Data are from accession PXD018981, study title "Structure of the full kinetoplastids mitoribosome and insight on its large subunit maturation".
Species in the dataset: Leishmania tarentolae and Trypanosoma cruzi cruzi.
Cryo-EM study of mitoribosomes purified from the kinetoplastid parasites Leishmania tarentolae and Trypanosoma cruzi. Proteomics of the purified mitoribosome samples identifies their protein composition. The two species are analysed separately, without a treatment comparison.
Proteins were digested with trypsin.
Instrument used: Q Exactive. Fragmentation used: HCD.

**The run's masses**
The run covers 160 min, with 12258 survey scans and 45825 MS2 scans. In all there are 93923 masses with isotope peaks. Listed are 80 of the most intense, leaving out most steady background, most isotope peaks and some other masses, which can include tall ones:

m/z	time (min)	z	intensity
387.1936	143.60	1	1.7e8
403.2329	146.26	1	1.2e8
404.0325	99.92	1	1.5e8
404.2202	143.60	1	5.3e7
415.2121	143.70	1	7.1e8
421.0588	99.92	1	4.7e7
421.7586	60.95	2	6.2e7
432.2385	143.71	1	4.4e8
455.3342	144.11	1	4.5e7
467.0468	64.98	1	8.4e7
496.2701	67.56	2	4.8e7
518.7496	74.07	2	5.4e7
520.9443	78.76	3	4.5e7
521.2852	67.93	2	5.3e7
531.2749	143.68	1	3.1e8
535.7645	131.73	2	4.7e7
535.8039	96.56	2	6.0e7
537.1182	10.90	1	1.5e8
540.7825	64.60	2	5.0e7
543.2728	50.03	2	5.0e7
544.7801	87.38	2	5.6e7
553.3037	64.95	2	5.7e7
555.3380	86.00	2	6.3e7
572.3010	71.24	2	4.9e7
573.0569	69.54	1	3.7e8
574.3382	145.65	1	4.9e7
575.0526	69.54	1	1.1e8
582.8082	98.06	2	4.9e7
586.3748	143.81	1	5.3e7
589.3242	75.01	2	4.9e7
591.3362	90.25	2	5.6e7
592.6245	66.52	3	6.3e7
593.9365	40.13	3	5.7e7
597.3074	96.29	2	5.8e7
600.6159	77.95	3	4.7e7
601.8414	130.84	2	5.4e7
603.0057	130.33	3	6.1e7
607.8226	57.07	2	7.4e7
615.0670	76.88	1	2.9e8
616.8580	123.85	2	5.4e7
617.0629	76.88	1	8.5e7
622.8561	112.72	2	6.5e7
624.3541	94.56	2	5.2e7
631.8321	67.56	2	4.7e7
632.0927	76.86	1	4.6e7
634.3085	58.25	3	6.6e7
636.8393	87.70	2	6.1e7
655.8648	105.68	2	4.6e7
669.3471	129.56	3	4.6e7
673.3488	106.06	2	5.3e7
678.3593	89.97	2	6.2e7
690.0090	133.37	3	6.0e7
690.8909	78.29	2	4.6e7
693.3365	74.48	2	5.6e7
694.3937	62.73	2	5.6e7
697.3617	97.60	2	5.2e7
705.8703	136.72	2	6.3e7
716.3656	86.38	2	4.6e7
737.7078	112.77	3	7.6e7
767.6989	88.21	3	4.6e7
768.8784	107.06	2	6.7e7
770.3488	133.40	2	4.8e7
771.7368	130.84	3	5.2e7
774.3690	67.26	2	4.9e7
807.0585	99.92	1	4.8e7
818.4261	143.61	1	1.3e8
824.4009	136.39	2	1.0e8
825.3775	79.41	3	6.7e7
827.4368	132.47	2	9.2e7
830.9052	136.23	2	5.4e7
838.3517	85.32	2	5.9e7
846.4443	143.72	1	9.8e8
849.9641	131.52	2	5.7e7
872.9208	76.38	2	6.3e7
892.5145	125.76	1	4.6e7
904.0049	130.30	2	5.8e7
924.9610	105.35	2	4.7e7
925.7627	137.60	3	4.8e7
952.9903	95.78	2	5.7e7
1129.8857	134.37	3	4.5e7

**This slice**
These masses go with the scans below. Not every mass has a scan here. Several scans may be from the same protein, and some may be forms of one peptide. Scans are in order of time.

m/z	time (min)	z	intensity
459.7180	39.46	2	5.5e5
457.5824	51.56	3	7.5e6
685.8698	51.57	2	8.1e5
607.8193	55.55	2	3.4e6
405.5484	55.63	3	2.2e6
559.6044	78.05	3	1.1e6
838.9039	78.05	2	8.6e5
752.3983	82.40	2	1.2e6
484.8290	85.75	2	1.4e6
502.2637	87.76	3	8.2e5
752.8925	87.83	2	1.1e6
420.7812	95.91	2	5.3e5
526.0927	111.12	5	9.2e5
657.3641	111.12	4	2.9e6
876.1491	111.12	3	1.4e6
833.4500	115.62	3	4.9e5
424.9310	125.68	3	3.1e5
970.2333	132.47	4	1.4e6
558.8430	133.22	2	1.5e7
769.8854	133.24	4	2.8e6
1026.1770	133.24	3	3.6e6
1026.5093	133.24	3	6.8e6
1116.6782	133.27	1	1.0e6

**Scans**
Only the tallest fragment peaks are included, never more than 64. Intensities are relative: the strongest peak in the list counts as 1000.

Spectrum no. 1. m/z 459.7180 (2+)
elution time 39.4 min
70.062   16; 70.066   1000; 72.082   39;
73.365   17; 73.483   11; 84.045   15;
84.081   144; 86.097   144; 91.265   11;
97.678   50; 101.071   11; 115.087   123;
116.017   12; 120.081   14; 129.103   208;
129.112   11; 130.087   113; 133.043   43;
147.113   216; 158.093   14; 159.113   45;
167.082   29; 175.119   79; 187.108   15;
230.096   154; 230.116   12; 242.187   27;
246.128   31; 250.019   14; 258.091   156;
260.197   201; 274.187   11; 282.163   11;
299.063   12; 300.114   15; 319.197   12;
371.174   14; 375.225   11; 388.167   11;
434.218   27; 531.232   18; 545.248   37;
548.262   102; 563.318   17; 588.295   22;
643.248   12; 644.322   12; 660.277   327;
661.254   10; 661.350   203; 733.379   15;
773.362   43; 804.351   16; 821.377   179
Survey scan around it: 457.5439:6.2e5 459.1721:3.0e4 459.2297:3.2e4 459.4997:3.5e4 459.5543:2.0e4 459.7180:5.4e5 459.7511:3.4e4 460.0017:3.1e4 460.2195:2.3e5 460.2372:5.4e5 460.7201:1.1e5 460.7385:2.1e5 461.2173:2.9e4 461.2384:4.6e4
Interpretation: PC[+57.0215]LNC[+57.0215]VR (confidence 99%)
Protein: Uncharacterized protein (LtaPh_3408100, A0A640KRK2)
Identified fragments: imm. P 70.066, y5 661.350, y6 821.377, b2 258.091, a2 230.096, imm. L/I 86.097, y4 548.262, y1 175.119, imm. C(cam) 133.043, imm. V 72.082, y3 434.218, y4-NH3 531.232, y6-NH3 804.351, y1-NH3 158.093, b3 371.174, y5-NH3 644.322, internal C[+57.0215]LN 388.167, y2 274.187, imm. R 129.112

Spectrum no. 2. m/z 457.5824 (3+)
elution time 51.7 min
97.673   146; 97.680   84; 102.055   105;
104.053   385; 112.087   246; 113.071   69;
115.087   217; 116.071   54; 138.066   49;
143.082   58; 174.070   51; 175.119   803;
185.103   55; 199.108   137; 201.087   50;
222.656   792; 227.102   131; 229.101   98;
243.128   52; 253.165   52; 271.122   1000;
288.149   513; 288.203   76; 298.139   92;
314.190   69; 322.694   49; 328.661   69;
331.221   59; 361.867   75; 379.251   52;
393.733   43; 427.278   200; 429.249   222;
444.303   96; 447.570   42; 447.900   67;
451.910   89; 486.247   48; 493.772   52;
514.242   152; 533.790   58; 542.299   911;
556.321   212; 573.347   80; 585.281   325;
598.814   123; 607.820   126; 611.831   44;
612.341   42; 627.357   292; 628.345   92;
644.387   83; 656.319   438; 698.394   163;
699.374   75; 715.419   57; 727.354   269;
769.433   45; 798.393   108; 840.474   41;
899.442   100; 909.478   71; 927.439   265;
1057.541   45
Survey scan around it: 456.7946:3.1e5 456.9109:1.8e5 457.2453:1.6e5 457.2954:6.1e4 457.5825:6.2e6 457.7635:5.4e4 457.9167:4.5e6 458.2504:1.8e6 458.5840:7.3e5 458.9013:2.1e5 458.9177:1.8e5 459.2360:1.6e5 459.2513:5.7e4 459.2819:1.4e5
Interpretation: MRPEAAAAELRR (confidence 99%)
Protein: Uncharacterized protein (LtaPh_3408100, A0A640KRK2)
Identified fragments: b2-NH3 271.122, y10++ 542.299, y1 175.119, y3++ 222.656, b2 288.149, b6 656.319, imm. M 104.053, b5 585.281, y5-NH3 627.357, b7 727.354, b9 927.439, imm. R-NH3 112.087, y8++ 429.249, internal AA-CO 115.087, y4-NH3 556.321, y3-NH3 427.278, y6-NH3 698.394, b4 514.242, internal PE-CO 199.108, internal PE 227.102, b11++ 598.814, b8 798.393, imm. E 102.055, a9 899.442, y3 444.303, internal PEA 298.139, p-NH3+++ 451.910, y5 644.387, y4 573.347, y10+++ 361.867, b6++ 328.661, y2-NH3 314.190, y2 331.221, internal AA 143.082, y10-NH3++ 533.790, y6 715.419, y9++ 493.772, internal EA 201.087, y5++ 322.694, a4 486.247, y7-NH3 769.433, y11-NH3++ 611.831, y7++ 393.733, y8-NH3 840.474

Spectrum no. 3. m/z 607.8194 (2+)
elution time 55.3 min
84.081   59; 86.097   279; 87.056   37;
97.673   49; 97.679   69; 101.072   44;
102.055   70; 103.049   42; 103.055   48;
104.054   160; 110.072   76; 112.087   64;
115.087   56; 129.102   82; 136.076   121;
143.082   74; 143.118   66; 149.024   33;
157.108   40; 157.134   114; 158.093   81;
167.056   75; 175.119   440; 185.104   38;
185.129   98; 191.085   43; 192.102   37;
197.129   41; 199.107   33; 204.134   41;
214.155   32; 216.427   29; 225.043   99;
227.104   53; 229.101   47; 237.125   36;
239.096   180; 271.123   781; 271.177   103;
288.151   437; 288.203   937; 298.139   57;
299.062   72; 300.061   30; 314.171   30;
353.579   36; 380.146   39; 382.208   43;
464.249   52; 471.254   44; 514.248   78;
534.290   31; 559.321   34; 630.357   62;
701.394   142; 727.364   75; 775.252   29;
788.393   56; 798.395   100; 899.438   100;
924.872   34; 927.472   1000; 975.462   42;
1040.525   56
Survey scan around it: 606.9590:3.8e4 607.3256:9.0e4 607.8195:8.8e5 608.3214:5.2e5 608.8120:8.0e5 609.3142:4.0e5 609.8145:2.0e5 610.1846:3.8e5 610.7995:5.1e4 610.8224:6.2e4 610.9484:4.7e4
Relative to scan 2, this peptide measures about 156.10 Da lighter. Recurring here: scan 2's b2, b4, b7, b8 and y1. Shifted by that mass, divided by the ion's charge: scan 2's y3 to 288.203 (y2 here), y6 to 559.321 (y5 here), y10++ to 464.249 (y9++ here).
Interpretation: MRPEAAAAELR (confidence 99%)
Protein: Uncharacterized protein (LtaPh_3408100, A0A640KRK2)
Identified fragments: y2 288.203, b2-NH3 271.123, y1 175.119, b2 288.151, imm. L/I 86.097, imm. M 104.054, y7 701.394, y2-NH3 271.177, b8 798.395, y1-NH3 158.093, b4 514.248, b7 727.364, internal AA 143.082, imm. E 102.055, imm. R-NH3 112.087, y6 630.357, internal PEA 298.139, b10 1040.525, internal AA-CO 115.087, internal PE 227.104, y9++ 464.249, y4-NH3 471.254, y1-H2O 157.108, y5 559.321, internal PE-CO 199.107, internal AEL 314.171

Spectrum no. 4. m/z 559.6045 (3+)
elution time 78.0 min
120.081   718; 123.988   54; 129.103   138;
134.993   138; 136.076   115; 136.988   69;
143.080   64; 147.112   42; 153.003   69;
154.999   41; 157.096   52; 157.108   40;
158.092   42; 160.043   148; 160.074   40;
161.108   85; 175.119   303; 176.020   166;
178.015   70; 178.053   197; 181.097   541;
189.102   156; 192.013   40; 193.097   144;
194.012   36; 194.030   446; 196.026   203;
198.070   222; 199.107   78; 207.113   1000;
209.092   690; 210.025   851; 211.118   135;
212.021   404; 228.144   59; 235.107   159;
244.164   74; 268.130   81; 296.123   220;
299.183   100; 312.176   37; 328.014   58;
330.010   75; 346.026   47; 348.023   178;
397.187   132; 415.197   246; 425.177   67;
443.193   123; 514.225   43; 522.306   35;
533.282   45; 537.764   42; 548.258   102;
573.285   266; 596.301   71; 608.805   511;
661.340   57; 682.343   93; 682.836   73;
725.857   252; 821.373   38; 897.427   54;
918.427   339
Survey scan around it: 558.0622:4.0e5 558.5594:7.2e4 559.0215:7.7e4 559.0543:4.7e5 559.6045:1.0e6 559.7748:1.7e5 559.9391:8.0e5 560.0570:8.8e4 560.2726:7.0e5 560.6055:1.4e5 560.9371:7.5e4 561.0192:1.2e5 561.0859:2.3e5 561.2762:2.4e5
Relative to scan 1, the neutral mass is about 758.37 Da heavier. Shared peaks include scan 1's y1, y4, y5 and y6.
Interpretation: EPSFAARPC[+57.0215]LNC[+57.0215]VR (confidence 99%)
Protein: Uncharacterized protein (LtaPh_3408100, A0A640KRK2)
Identified fragments: imm. F 120.081, b2-H2O 209.092, y10++ 608.805, y7 918.427, y1 175.119, y9++ 573.285, y12++ 725.857, b3-H2O 296.123, b4-H2O 443.193, y4 548.258, internal AAR 299.183, y11++ 682.343, a2 199.107, y5 661.340, b5-H2O 514.225, y8++ 537.764, y1-NH3 158.092, y1-H2O 157.108, y6 821.373

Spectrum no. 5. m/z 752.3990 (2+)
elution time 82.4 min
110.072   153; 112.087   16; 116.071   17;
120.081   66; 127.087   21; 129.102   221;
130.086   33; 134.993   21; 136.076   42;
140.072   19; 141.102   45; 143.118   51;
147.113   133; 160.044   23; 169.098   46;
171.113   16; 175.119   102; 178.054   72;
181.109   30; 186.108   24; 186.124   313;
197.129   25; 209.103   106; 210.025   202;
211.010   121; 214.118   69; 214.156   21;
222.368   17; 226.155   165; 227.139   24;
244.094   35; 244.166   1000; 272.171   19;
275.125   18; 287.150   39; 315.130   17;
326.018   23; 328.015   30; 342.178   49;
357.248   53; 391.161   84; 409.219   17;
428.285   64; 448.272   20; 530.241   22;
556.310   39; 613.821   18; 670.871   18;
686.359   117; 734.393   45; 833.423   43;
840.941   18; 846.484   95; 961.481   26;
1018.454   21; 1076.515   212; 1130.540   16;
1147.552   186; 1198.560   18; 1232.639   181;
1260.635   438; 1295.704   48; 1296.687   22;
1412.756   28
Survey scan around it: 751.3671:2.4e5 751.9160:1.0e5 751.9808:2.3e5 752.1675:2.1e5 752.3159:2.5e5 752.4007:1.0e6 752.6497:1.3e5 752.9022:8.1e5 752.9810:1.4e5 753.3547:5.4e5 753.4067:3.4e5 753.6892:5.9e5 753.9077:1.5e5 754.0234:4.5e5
Interpretation: RASSNGIFGADALPK (confidence 99%)
Protein: Uncharacterized protein (LtaPh_3408100, A0A640KRK2)
Identified fragments: y2 244.166, b13 1260.635, y1-H2O 129.102, b11 1076.515, b12 1147.552, a13 1232.639, y2-H2O 226.155, y1 147.113, b7 686.359, internal FGAD 391.161, imm. F 120.081, y4 428.285, y3 357.248, internal GI-CO 143.118, b8 833.423, internal GAD 244.094, y1-NH3 130.086, b10 961.481, y2-NH3 227.139, b11-NH3++ 530.241, internal GADA 315.130, b12-NH3 1130.540, imm. R-NH3 112.087, internal GI 171.113

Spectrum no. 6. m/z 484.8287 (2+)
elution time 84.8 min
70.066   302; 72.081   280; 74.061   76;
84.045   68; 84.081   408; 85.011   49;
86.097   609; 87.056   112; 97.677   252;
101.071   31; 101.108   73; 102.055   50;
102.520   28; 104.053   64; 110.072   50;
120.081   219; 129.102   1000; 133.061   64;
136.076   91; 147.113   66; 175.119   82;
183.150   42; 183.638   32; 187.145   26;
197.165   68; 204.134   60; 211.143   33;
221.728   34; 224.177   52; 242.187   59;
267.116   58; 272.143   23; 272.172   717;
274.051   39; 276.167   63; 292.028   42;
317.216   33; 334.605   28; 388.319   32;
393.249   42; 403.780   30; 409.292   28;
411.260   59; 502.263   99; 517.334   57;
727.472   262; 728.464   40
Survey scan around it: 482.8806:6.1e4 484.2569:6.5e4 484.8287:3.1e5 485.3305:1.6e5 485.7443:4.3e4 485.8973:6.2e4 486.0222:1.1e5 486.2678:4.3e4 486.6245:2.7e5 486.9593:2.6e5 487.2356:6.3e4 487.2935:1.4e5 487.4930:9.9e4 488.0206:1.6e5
Interpretation: KLPLSLIGK (confidence 99%)
Protein: Uncharacterized protein (LtaPh_3408100, A0A640KRK2)
Identified fragments: y1-H2O 129.102, imm. L/I 86.097, imm. K-NH3 84.081, imm. P 70.066, y7 727.472, a1 101.108, y1 147.113, y2 204.134, internal LPLS 411.260, b2 242.187, y5 517.334, b2-H2O 224.177, y3 317.216

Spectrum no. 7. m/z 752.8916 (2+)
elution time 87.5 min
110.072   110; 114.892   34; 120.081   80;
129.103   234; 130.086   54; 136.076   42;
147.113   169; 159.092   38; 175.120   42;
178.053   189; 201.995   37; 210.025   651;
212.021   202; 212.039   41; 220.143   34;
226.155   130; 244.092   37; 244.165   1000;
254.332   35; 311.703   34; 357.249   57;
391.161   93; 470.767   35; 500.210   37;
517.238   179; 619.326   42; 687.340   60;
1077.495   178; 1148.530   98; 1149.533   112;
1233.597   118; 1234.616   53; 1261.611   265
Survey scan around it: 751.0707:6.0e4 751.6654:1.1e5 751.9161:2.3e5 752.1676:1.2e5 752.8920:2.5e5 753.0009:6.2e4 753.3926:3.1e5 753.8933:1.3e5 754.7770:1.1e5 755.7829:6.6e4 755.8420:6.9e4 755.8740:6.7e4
Against scan 5, this peptide measures about 0.99 Da heavier. Shared peaks include scan 5's y1, y2 and y3. Moved by the same mass: that scan's b7 to 687.340, b11 to 1077.495, b12 to 1148.530, b13 to 1261.611.
Interpretation: RASSN[+0.9840]GIFGADALPK (confidence 85%); or something unlisted (confidence 15%)
Protein: Uncharacterized protein (LtaPh_3408100, A0A640KRK2)
Identified fragments: y2 244.165, b13 1261.611, y1-H2O 129.103, b5 517.238, b11 1077.495, y1 147.113, y2-H2O 226.155, b12 iso1 1149.533, b12 1148.530, internal FGAD 391.161, imm. F 120.081, b7 687.340, y3 357.249, y1-NH3 130.086, b5-NH3 500.210, internal GAD 244.092

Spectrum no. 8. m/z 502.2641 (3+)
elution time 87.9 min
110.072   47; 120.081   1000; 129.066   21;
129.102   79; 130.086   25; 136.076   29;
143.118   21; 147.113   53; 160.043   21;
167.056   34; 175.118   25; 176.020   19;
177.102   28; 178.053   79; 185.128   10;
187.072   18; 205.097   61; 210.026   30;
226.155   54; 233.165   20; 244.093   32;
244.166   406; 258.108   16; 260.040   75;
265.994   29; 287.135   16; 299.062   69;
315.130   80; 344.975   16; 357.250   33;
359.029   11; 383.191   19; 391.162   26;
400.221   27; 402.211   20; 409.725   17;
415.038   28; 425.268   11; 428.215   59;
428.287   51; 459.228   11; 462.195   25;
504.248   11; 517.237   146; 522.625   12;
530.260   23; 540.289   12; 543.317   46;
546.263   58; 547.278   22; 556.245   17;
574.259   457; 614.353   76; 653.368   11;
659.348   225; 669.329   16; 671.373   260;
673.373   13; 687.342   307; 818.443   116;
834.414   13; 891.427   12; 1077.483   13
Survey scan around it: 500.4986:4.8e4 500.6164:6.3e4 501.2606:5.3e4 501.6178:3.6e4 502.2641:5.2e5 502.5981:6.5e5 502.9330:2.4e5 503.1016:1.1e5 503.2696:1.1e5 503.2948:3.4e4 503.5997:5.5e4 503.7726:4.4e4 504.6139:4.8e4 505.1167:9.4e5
Same neutral mass as scan 7, at another charge and at about the same time. Shared peaks include that scan's b5, b7, y1, y2 and y3.
Interpretation: RASSN[+0.9840]GIFGADALPK (confidence 99%)
Protein: Uncharacterized protein (LtaPh_3408100, A0A640KRK2)
Identified fragments: imm. F 120.081, b6 574.259, y2 244.166, b7 687.342, y7 671.373, a7 659.348, b5 517.237, y8 818.443, internal GADA 315.130, y1-H2O 129.102, y6 614.353, internal FG 205.097, a6 546.263, y2-H2O 226.155, y1 147.113, y4 428.287, y5 543.317, y3 357.250, internal GAD 244.093, internal FG-CO 177.102, internal FGAD 391.162, y1-NH3 130.086, internal GA 129.066, b4 402.211, internal AD 187.072, y8++ 409.725, b6-H2O 556.245, internal ADA 258.108, b7-H2O 669.329, b8 834.414, b9 891.427, y7-H2O 653.368, internal AL 185.128

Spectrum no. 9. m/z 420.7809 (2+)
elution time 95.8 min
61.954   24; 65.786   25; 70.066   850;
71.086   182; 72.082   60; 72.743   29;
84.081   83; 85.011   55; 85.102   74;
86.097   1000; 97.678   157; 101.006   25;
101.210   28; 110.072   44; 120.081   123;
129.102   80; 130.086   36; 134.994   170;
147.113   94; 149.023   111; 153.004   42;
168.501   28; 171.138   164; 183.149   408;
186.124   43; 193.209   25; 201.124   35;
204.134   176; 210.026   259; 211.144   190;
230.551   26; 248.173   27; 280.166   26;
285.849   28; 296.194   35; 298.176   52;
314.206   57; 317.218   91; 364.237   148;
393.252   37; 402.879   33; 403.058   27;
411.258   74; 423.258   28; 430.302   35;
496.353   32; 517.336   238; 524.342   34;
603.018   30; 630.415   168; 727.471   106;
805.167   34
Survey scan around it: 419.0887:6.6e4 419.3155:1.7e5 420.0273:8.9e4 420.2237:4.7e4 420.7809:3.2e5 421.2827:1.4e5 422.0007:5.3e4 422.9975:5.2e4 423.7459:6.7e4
Relative to scan 6, the neutral mass is about 128.10 Da lighter. Recurring here: that scan's y1, y2, y3, y5 and y7.
Interpretation: LPLSLIGK (confidence 99%)
Protein: Uncharacterized protein (LtaPh_3408100, A0A640KRK2)
Identified fragments: imm. L/I 86.097, imm. P 70.066, a2 183.149, y5 517.336, b2 211.144, y2 204.134, y6 630.415, y7++ 364.237, y7 727.471, y1 147.113, y3 317.218, imm. K-NH3 84.081, y1-H2O 129.102, b4 411.258, internal LSL 314.206, internal PLS 298.176, y2-H2O 186.124, b4-H2O 393.252, y1-NH3 130.086, internal LS 201.124, internal LSL-H2O 296.194, y4 430.302, b5 524.342, a5 496.353, internal PLS-H2O 280.166

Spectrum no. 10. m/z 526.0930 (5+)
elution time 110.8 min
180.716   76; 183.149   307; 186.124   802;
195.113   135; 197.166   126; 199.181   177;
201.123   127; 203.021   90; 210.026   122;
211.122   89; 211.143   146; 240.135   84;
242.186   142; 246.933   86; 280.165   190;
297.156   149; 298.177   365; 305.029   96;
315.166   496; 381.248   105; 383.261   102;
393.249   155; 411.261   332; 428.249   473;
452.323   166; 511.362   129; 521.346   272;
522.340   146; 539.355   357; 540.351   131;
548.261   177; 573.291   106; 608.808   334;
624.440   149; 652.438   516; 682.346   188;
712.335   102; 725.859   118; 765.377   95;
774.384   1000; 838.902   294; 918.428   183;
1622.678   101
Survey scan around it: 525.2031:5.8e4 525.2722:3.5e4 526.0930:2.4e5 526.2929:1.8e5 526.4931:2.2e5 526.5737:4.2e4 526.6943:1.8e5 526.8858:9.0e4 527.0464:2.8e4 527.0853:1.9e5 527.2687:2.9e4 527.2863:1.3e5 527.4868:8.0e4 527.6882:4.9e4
Compared with scan 4, this peptide measures about 949.64 Da heavier. Recurring here: that scan's y4, y7, y9++, y10++, y11++ and y12++.
Interpretation: KLPLSLIGKEPSFAARPC[+57.0215]LNC[+57.0215]VR (confidence 99%)
Protein: Uncharacterized protein (LtaPh_3408100, A0A640KRK2)
Identified fragments: y13++ 774.384, internal GK 186.124, b6 652.438, internal GKE 315.166, internal IGKE 428.249, internal PLS 298.177, b5 539.355, y10++ 608.808, internal LPLS 411.261, internal LP-CO 183.149, y14++ 838.902, b5-H2O 521.346, internal PLS-H2O 280.165, y11++ 682.346, y7 918.428, y4 548.261, b4 452.323, internal GKE-H2O 297.156, a6 624.440, internal LP 211.143, b2 242.186, b10++ 540.351, a5 511.362, internal LS 201.123, y12++ 725.859, y9++ 573.291, b7++ 383.261, y13-H2O++ 765.377

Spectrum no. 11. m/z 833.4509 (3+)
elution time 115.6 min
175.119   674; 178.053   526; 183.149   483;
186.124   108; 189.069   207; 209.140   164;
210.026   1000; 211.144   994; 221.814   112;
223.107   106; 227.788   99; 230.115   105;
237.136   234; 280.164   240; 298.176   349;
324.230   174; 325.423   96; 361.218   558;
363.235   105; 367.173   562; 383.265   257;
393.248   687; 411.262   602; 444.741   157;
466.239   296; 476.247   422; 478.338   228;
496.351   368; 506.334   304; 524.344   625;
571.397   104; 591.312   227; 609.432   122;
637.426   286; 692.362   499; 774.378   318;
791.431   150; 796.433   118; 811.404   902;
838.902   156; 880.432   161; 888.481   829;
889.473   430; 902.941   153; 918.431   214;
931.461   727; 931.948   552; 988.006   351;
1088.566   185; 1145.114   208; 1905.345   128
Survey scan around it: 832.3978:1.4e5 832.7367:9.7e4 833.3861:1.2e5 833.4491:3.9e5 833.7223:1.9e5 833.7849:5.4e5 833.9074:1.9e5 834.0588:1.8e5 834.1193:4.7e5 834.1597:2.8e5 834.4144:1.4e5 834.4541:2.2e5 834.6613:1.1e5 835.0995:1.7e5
Relative to scan 10, this peptide measures about 128.10 Da lighter. Shared peaks include scan 10's y7, y13++ and y14++. Shifted by that mass: scan 10's b4 to 324.230 (b3 here), b5 to 411.262 (b4 here), b6 to 524.344 (b5 here).
Interpretation: LPLSLIGKEPSFAARPC[+57.0215]LNC[+57.0215]VR (confidence 90%)
Protein: Uncharacterized protein (LtaPh_3408100, A0A640KRK2)
Identified fragments: b2 211.144, y16++ 931.461, b4-H2O 393.248, y1 175.119, b5 524.344, b4 411.262, a2 183.149, a5 496.351, y17++ 988.006, internal PLS 298.176, y13++ 774.378, b5-H2O 506.334, b6 637.426, a4 383.265, internal PLS-H2O 280.164, y7 918.431, b3 324.230, y14++ 838.902, y15++ 902.941, a6 609.432

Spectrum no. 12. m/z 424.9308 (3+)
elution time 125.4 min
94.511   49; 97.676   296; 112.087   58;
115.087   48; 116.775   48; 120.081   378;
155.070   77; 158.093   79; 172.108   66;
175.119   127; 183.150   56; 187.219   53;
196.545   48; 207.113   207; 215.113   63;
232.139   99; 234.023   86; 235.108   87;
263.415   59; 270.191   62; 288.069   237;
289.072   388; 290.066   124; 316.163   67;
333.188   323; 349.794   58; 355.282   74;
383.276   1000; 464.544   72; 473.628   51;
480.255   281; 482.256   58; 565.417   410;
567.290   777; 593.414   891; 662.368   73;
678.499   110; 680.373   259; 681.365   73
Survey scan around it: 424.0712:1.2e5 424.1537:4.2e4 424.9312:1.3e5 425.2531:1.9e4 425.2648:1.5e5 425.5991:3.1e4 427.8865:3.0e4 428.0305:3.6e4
Interpretation: RLLPLLSFTGR (confidence 99%)
Protein: Uncharacterized protein (LtaPh_3408100, A0A640KRK2)
Identified fragments: b3 383.276, b5 593.414, y5 567.290, a5 565.417, imm. F 120.081, y3 333.188, y4 480.255, y6 680.373, internal SF-CO 207.113, y1 175.119, y2 232.139, internal SF 235.108, y1-NH3 158.093, a3 355.282, y6-H2O 662.368, y3-NH3 316.163, y2-NH3 215.113, b2 270.191, imm. R-NH3 112.087

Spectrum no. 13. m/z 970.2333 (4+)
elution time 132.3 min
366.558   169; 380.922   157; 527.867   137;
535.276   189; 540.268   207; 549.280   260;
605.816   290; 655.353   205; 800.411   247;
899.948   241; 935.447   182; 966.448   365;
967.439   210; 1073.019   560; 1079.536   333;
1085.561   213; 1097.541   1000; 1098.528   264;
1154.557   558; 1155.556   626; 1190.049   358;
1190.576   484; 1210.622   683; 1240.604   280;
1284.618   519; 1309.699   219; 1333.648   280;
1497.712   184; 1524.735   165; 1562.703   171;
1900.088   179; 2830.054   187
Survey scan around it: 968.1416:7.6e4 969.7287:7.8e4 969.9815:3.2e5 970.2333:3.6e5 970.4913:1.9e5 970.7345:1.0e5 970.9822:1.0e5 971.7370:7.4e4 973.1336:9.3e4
Interpretation: GTGAAMHSIASLIVSTAYSSTAAQSVTNHSRDC[+57.0215]PVLSK selected as M+2 (confidence 90%)
Protein: Uncharacterized protein (LtaPh_3408100, A0A640KRK2)
Identified fragments: b12 1097.541, b13 1210.622, y20++ 1073.019, y21++ 1154.557, b11-H2O 966.448, y22++ 1190.049, b12-H2O 1079.536, b13++ 605.816, y25++ 1333.648, y23++ 1240.604, b12++ 549.280, y14++ 800.411, y16++ 899.948, b14 1309.699, b12-H2O++ 540.268, b14++ 655.353, y17++ 935.447

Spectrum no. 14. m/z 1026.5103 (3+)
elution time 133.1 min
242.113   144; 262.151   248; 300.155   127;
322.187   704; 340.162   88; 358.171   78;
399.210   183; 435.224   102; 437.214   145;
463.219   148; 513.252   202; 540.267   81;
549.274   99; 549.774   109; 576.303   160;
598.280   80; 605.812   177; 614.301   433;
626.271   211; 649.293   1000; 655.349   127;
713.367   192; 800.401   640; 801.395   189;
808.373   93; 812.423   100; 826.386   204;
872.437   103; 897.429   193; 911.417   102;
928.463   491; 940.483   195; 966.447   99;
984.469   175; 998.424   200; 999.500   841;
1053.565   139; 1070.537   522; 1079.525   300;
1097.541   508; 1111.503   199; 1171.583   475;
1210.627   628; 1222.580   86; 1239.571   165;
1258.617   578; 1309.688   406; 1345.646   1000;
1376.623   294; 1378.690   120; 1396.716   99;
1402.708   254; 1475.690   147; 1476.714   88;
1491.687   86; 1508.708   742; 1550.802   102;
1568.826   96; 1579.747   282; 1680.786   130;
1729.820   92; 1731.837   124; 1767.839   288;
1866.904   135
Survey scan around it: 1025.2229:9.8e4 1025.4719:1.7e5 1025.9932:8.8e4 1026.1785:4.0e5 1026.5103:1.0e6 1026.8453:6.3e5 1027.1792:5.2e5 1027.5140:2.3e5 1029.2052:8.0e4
Interpretation: GTGAAMHSIASLIVSTAYSSTAAQSVTNHSR selected as M+1 (confidence 99%)
Protein: Uncharacterized protein (LtaPh_3408100, A0A640KRK2)
Identified fragments: y13 1345.646, y9 999.500, y14 1508.708, y7 800.401, b13 1210.627, y12 1258.617, y10 1070.537, b12 1097.541, y8 928.463, y11 1171.583, y5 614.301, b14 1309.688, b12-H2O 1079.525, y17 1767.839, y15 1579.747, y2 262.151, b7 626.271, b9 826.386, y4 513.252, b10 897.429, y6 713.367, y3 399.210, b13++ 605.812, b11 984.469, y18 1866.904, y16 1680.786, b14++ 655.349, b12++ iso1 549.774, b17-H2O 1550.802, b11-H2O 966.447, b15 1396.716, b12++ 549.274, b17 1568.826, b9-H2O 808.373, b5-H2O 340.162, y14-NH3 1491.687, b12-H2O++ 540.267, a7 598.280, b5 358.171

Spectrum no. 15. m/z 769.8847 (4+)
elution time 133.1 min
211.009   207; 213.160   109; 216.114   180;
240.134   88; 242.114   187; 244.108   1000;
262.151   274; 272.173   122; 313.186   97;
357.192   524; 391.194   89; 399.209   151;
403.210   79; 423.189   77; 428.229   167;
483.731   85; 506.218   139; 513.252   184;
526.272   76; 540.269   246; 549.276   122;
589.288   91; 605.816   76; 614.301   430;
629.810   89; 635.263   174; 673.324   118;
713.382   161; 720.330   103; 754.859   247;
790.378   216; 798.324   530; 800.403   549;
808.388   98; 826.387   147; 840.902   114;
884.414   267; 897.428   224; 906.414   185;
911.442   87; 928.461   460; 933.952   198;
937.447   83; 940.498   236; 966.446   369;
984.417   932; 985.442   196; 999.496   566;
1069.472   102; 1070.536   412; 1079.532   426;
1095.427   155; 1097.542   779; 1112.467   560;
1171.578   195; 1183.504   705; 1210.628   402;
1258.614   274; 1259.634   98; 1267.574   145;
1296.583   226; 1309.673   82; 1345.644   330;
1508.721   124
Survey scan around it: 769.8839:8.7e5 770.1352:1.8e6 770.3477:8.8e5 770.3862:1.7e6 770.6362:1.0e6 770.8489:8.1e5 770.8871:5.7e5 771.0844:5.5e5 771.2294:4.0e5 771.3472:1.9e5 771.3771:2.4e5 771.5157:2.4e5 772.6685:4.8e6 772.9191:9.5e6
Interpretation: GTGAAMHSIASLIVSTAYSSTAAQSVTNHSR (confidence 99%)
Protein: Uncharacterized protein (LtaPh_3408100, A0A640KRK2)
Identified fragments: b12 1097.542, y9 999.496, y7 800.403, y6++ 357.192, y8 928.461, y5 614.301, b12-H2O 1079.532, y10 1070.536, b13 1210.628, b11-H2O 966.446, y13 1345.644, y2 262.151, y12 1258.614, y17++ 884.414, y14++ 754.859, b12-H2O++ 540.269, b10 897.428, y15++ 790.378, y18++ 933.952, y11 1171.578, y4 513.252, y3 399.209, b9 826.387, y14 1508.721, b12++ 549.276, y13++ 673.324, y16++ 840.902, internal IV 213.160, y12++ 629.810, y8-NH3 911.442, b11-H2O++ 483.731, internal STAY 423.189, b13++ 605.816
Likely also present: ANSPTYWMWMPR, 2+, precursor 770.35. Ions: y2 272.173, y3 403.210, y4 589.288, y5 720.330, y6 906.414, y7 1069.472, y9 1267.574

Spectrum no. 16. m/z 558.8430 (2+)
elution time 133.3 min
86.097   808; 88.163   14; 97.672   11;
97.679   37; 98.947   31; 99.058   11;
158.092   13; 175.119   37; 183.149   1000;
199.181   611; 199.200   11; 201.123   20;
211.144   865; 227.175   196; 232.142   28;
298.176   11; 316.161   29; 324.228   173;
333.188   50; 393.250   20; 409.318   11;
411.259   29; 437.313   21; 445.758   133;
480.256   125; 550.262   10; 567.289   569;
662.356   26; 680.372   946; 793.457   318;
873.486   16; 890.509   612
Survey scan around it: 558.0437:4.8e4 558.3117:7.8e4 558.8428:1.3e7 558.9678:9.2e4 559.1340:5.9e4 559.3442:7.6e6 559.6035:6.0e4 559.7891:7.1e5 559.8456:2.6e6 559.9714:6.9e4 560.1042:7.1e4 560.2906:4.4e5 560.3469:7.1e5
Relative to scan 12, the neutral mass is about 156.10 Da lighter. Shared peaks include that scan's y1, y2, y3, y4, y5 and y6. Moved by the same mass: scan 12's b3 to 227.175 (b2 here), b5 to 437.313 (b4 here).
Interpretation: LLPLLSFTGR (confidence 99%)
Protein: Uncharacterized protein (LtaPh_3408100, A0A640KRK2)
Identified fragments: internal LP-CO 183.149, y6 680.372, internal LP 211.144, imm. L/I 86.097, y8 890.509, a2 199.181, y5 567.289, y7 793.457, b2 227.175, b3 324.228, y8++ 445.758, y4 480.256, y3 333.188, y1 175.119, y3-NH3 316.161, internal PLLS 411.259, y2 232.142, y6-H2O 662.356, b4 437.313, internal LS 201.123, y8-NH3 873.486, y1-NH3 158.092, a4 409.318, y5-NH3 550.262

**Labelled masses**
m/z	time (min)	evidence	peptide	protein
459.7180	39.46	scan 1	PC[+57.0215]LNC[+57.0215]VR	Uncharacterized protein (A0A640KRK2)
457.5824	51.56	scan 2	MRPEAAAAELRR	Uncharacterized protein (A0A640KRK2)
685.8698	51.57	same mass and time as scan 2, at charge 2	MRPEAAAAELRR	Uncharacterized protein (A0A640KRK2)
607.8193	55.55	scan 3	MRPEAAAAELR	Uncharacterized protein (A0A640KRK2)
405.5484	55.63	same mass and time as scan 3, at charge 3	MRPEAAAAELR	Uncharacterized protein (A0A640KRK2)
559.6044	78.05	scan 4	EPSFAARPC[+57.0215]LNC[+57.0215]VR	Uncharacterized protein (A0A640KRK2)
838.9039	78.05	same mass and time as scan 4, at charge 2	EPSFAARPC[+57.0215]LNC[+57.0215]VR	Uncharacterized protein (A0A640KRK2)
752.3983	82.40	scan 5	RASSNGIFGADALPK	Uncharacterized protein (A0A640KRK2)
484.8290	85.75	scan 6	KLPLSLIGK	Uncharacterized protein (A0A640KRK2)
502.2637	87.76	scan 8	RASSN[+0.9840]GIFGADALPK	Uncharacterized protein (A0A640KRK2)
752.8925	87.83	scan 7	RASSN[+0.9840]GIFGADALPK	Uncharacterized protein (A0A640KRK2)
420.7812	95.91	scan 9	LPLSLIGK	Uncharacterized protein (A0A640KRK2)
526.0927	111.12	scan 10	KLPLSLIGKEPSFAARPC[+57.0215]LNC[+57.0215]VR	Uncharacterized protein (A0A640KRK2)
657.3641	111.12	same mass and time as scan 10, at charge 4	KLPLSLIGKEPSFAARPC[+57.0215]LNC[+57.0215]VR	Uncharacterized protein (A0A640KRK2)
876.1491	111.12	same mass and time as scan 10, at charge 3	KLPLSLIGKEPSFAARPC[+57.0215]LNC[+57.0215]VR	Uncharacterized protein (A0A640KRK2)
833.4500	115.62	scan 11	LPLSLIGKEPSFAARPC[+57.0215]LNC[+57.0215]VR	Uncharacterized protein (A0A640KRK2)
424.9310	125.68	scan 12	RLLPLLSFTGR	Uncharacterized protein (A0A640KRK2)
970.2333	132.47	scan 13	GTGAAMHSIASLIVSTAYSSTAAQSVTNHSRDC[+57.0215]PVLSK selected as M+2	Uncharacterized protein (A0A640KRK2)
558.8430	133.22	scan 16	LLPLLSFTGR	Uncharacterized protein (A0A640KRK2)
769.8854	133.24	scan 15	GTGAAMHSIASLIVSTAYSSTAAQSVTNHSR	Uncharacterized protein (A0A640KRK2)
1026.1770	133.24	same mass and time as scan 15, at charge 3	GTGAAMHSIASLIVSTAYSSTAAQSVTNHSR	Uncharacterized protein (A0A640KRK2)
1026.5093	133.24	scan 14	GTGAAMHSIASLIVSTAYSSTAAQSVTNHSR selected as M+1	Uncharacterized protein (A0A640KRK2)
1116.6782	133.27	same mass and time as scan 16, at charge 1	LLPLLSFTGR	Uncharacterized protein (A0A640KRK2)

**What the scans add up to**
- Scans 1, 2, 3, 4, 5, 6, 7, 8, 9, 10, 11, 12, 13, 14, 15 and 16: 13 peptides of Uncharacterized protein (LtaPh_3408100, A0A640KRK2). These scans cover residues 11-93 and 121-135 of its 495 residues.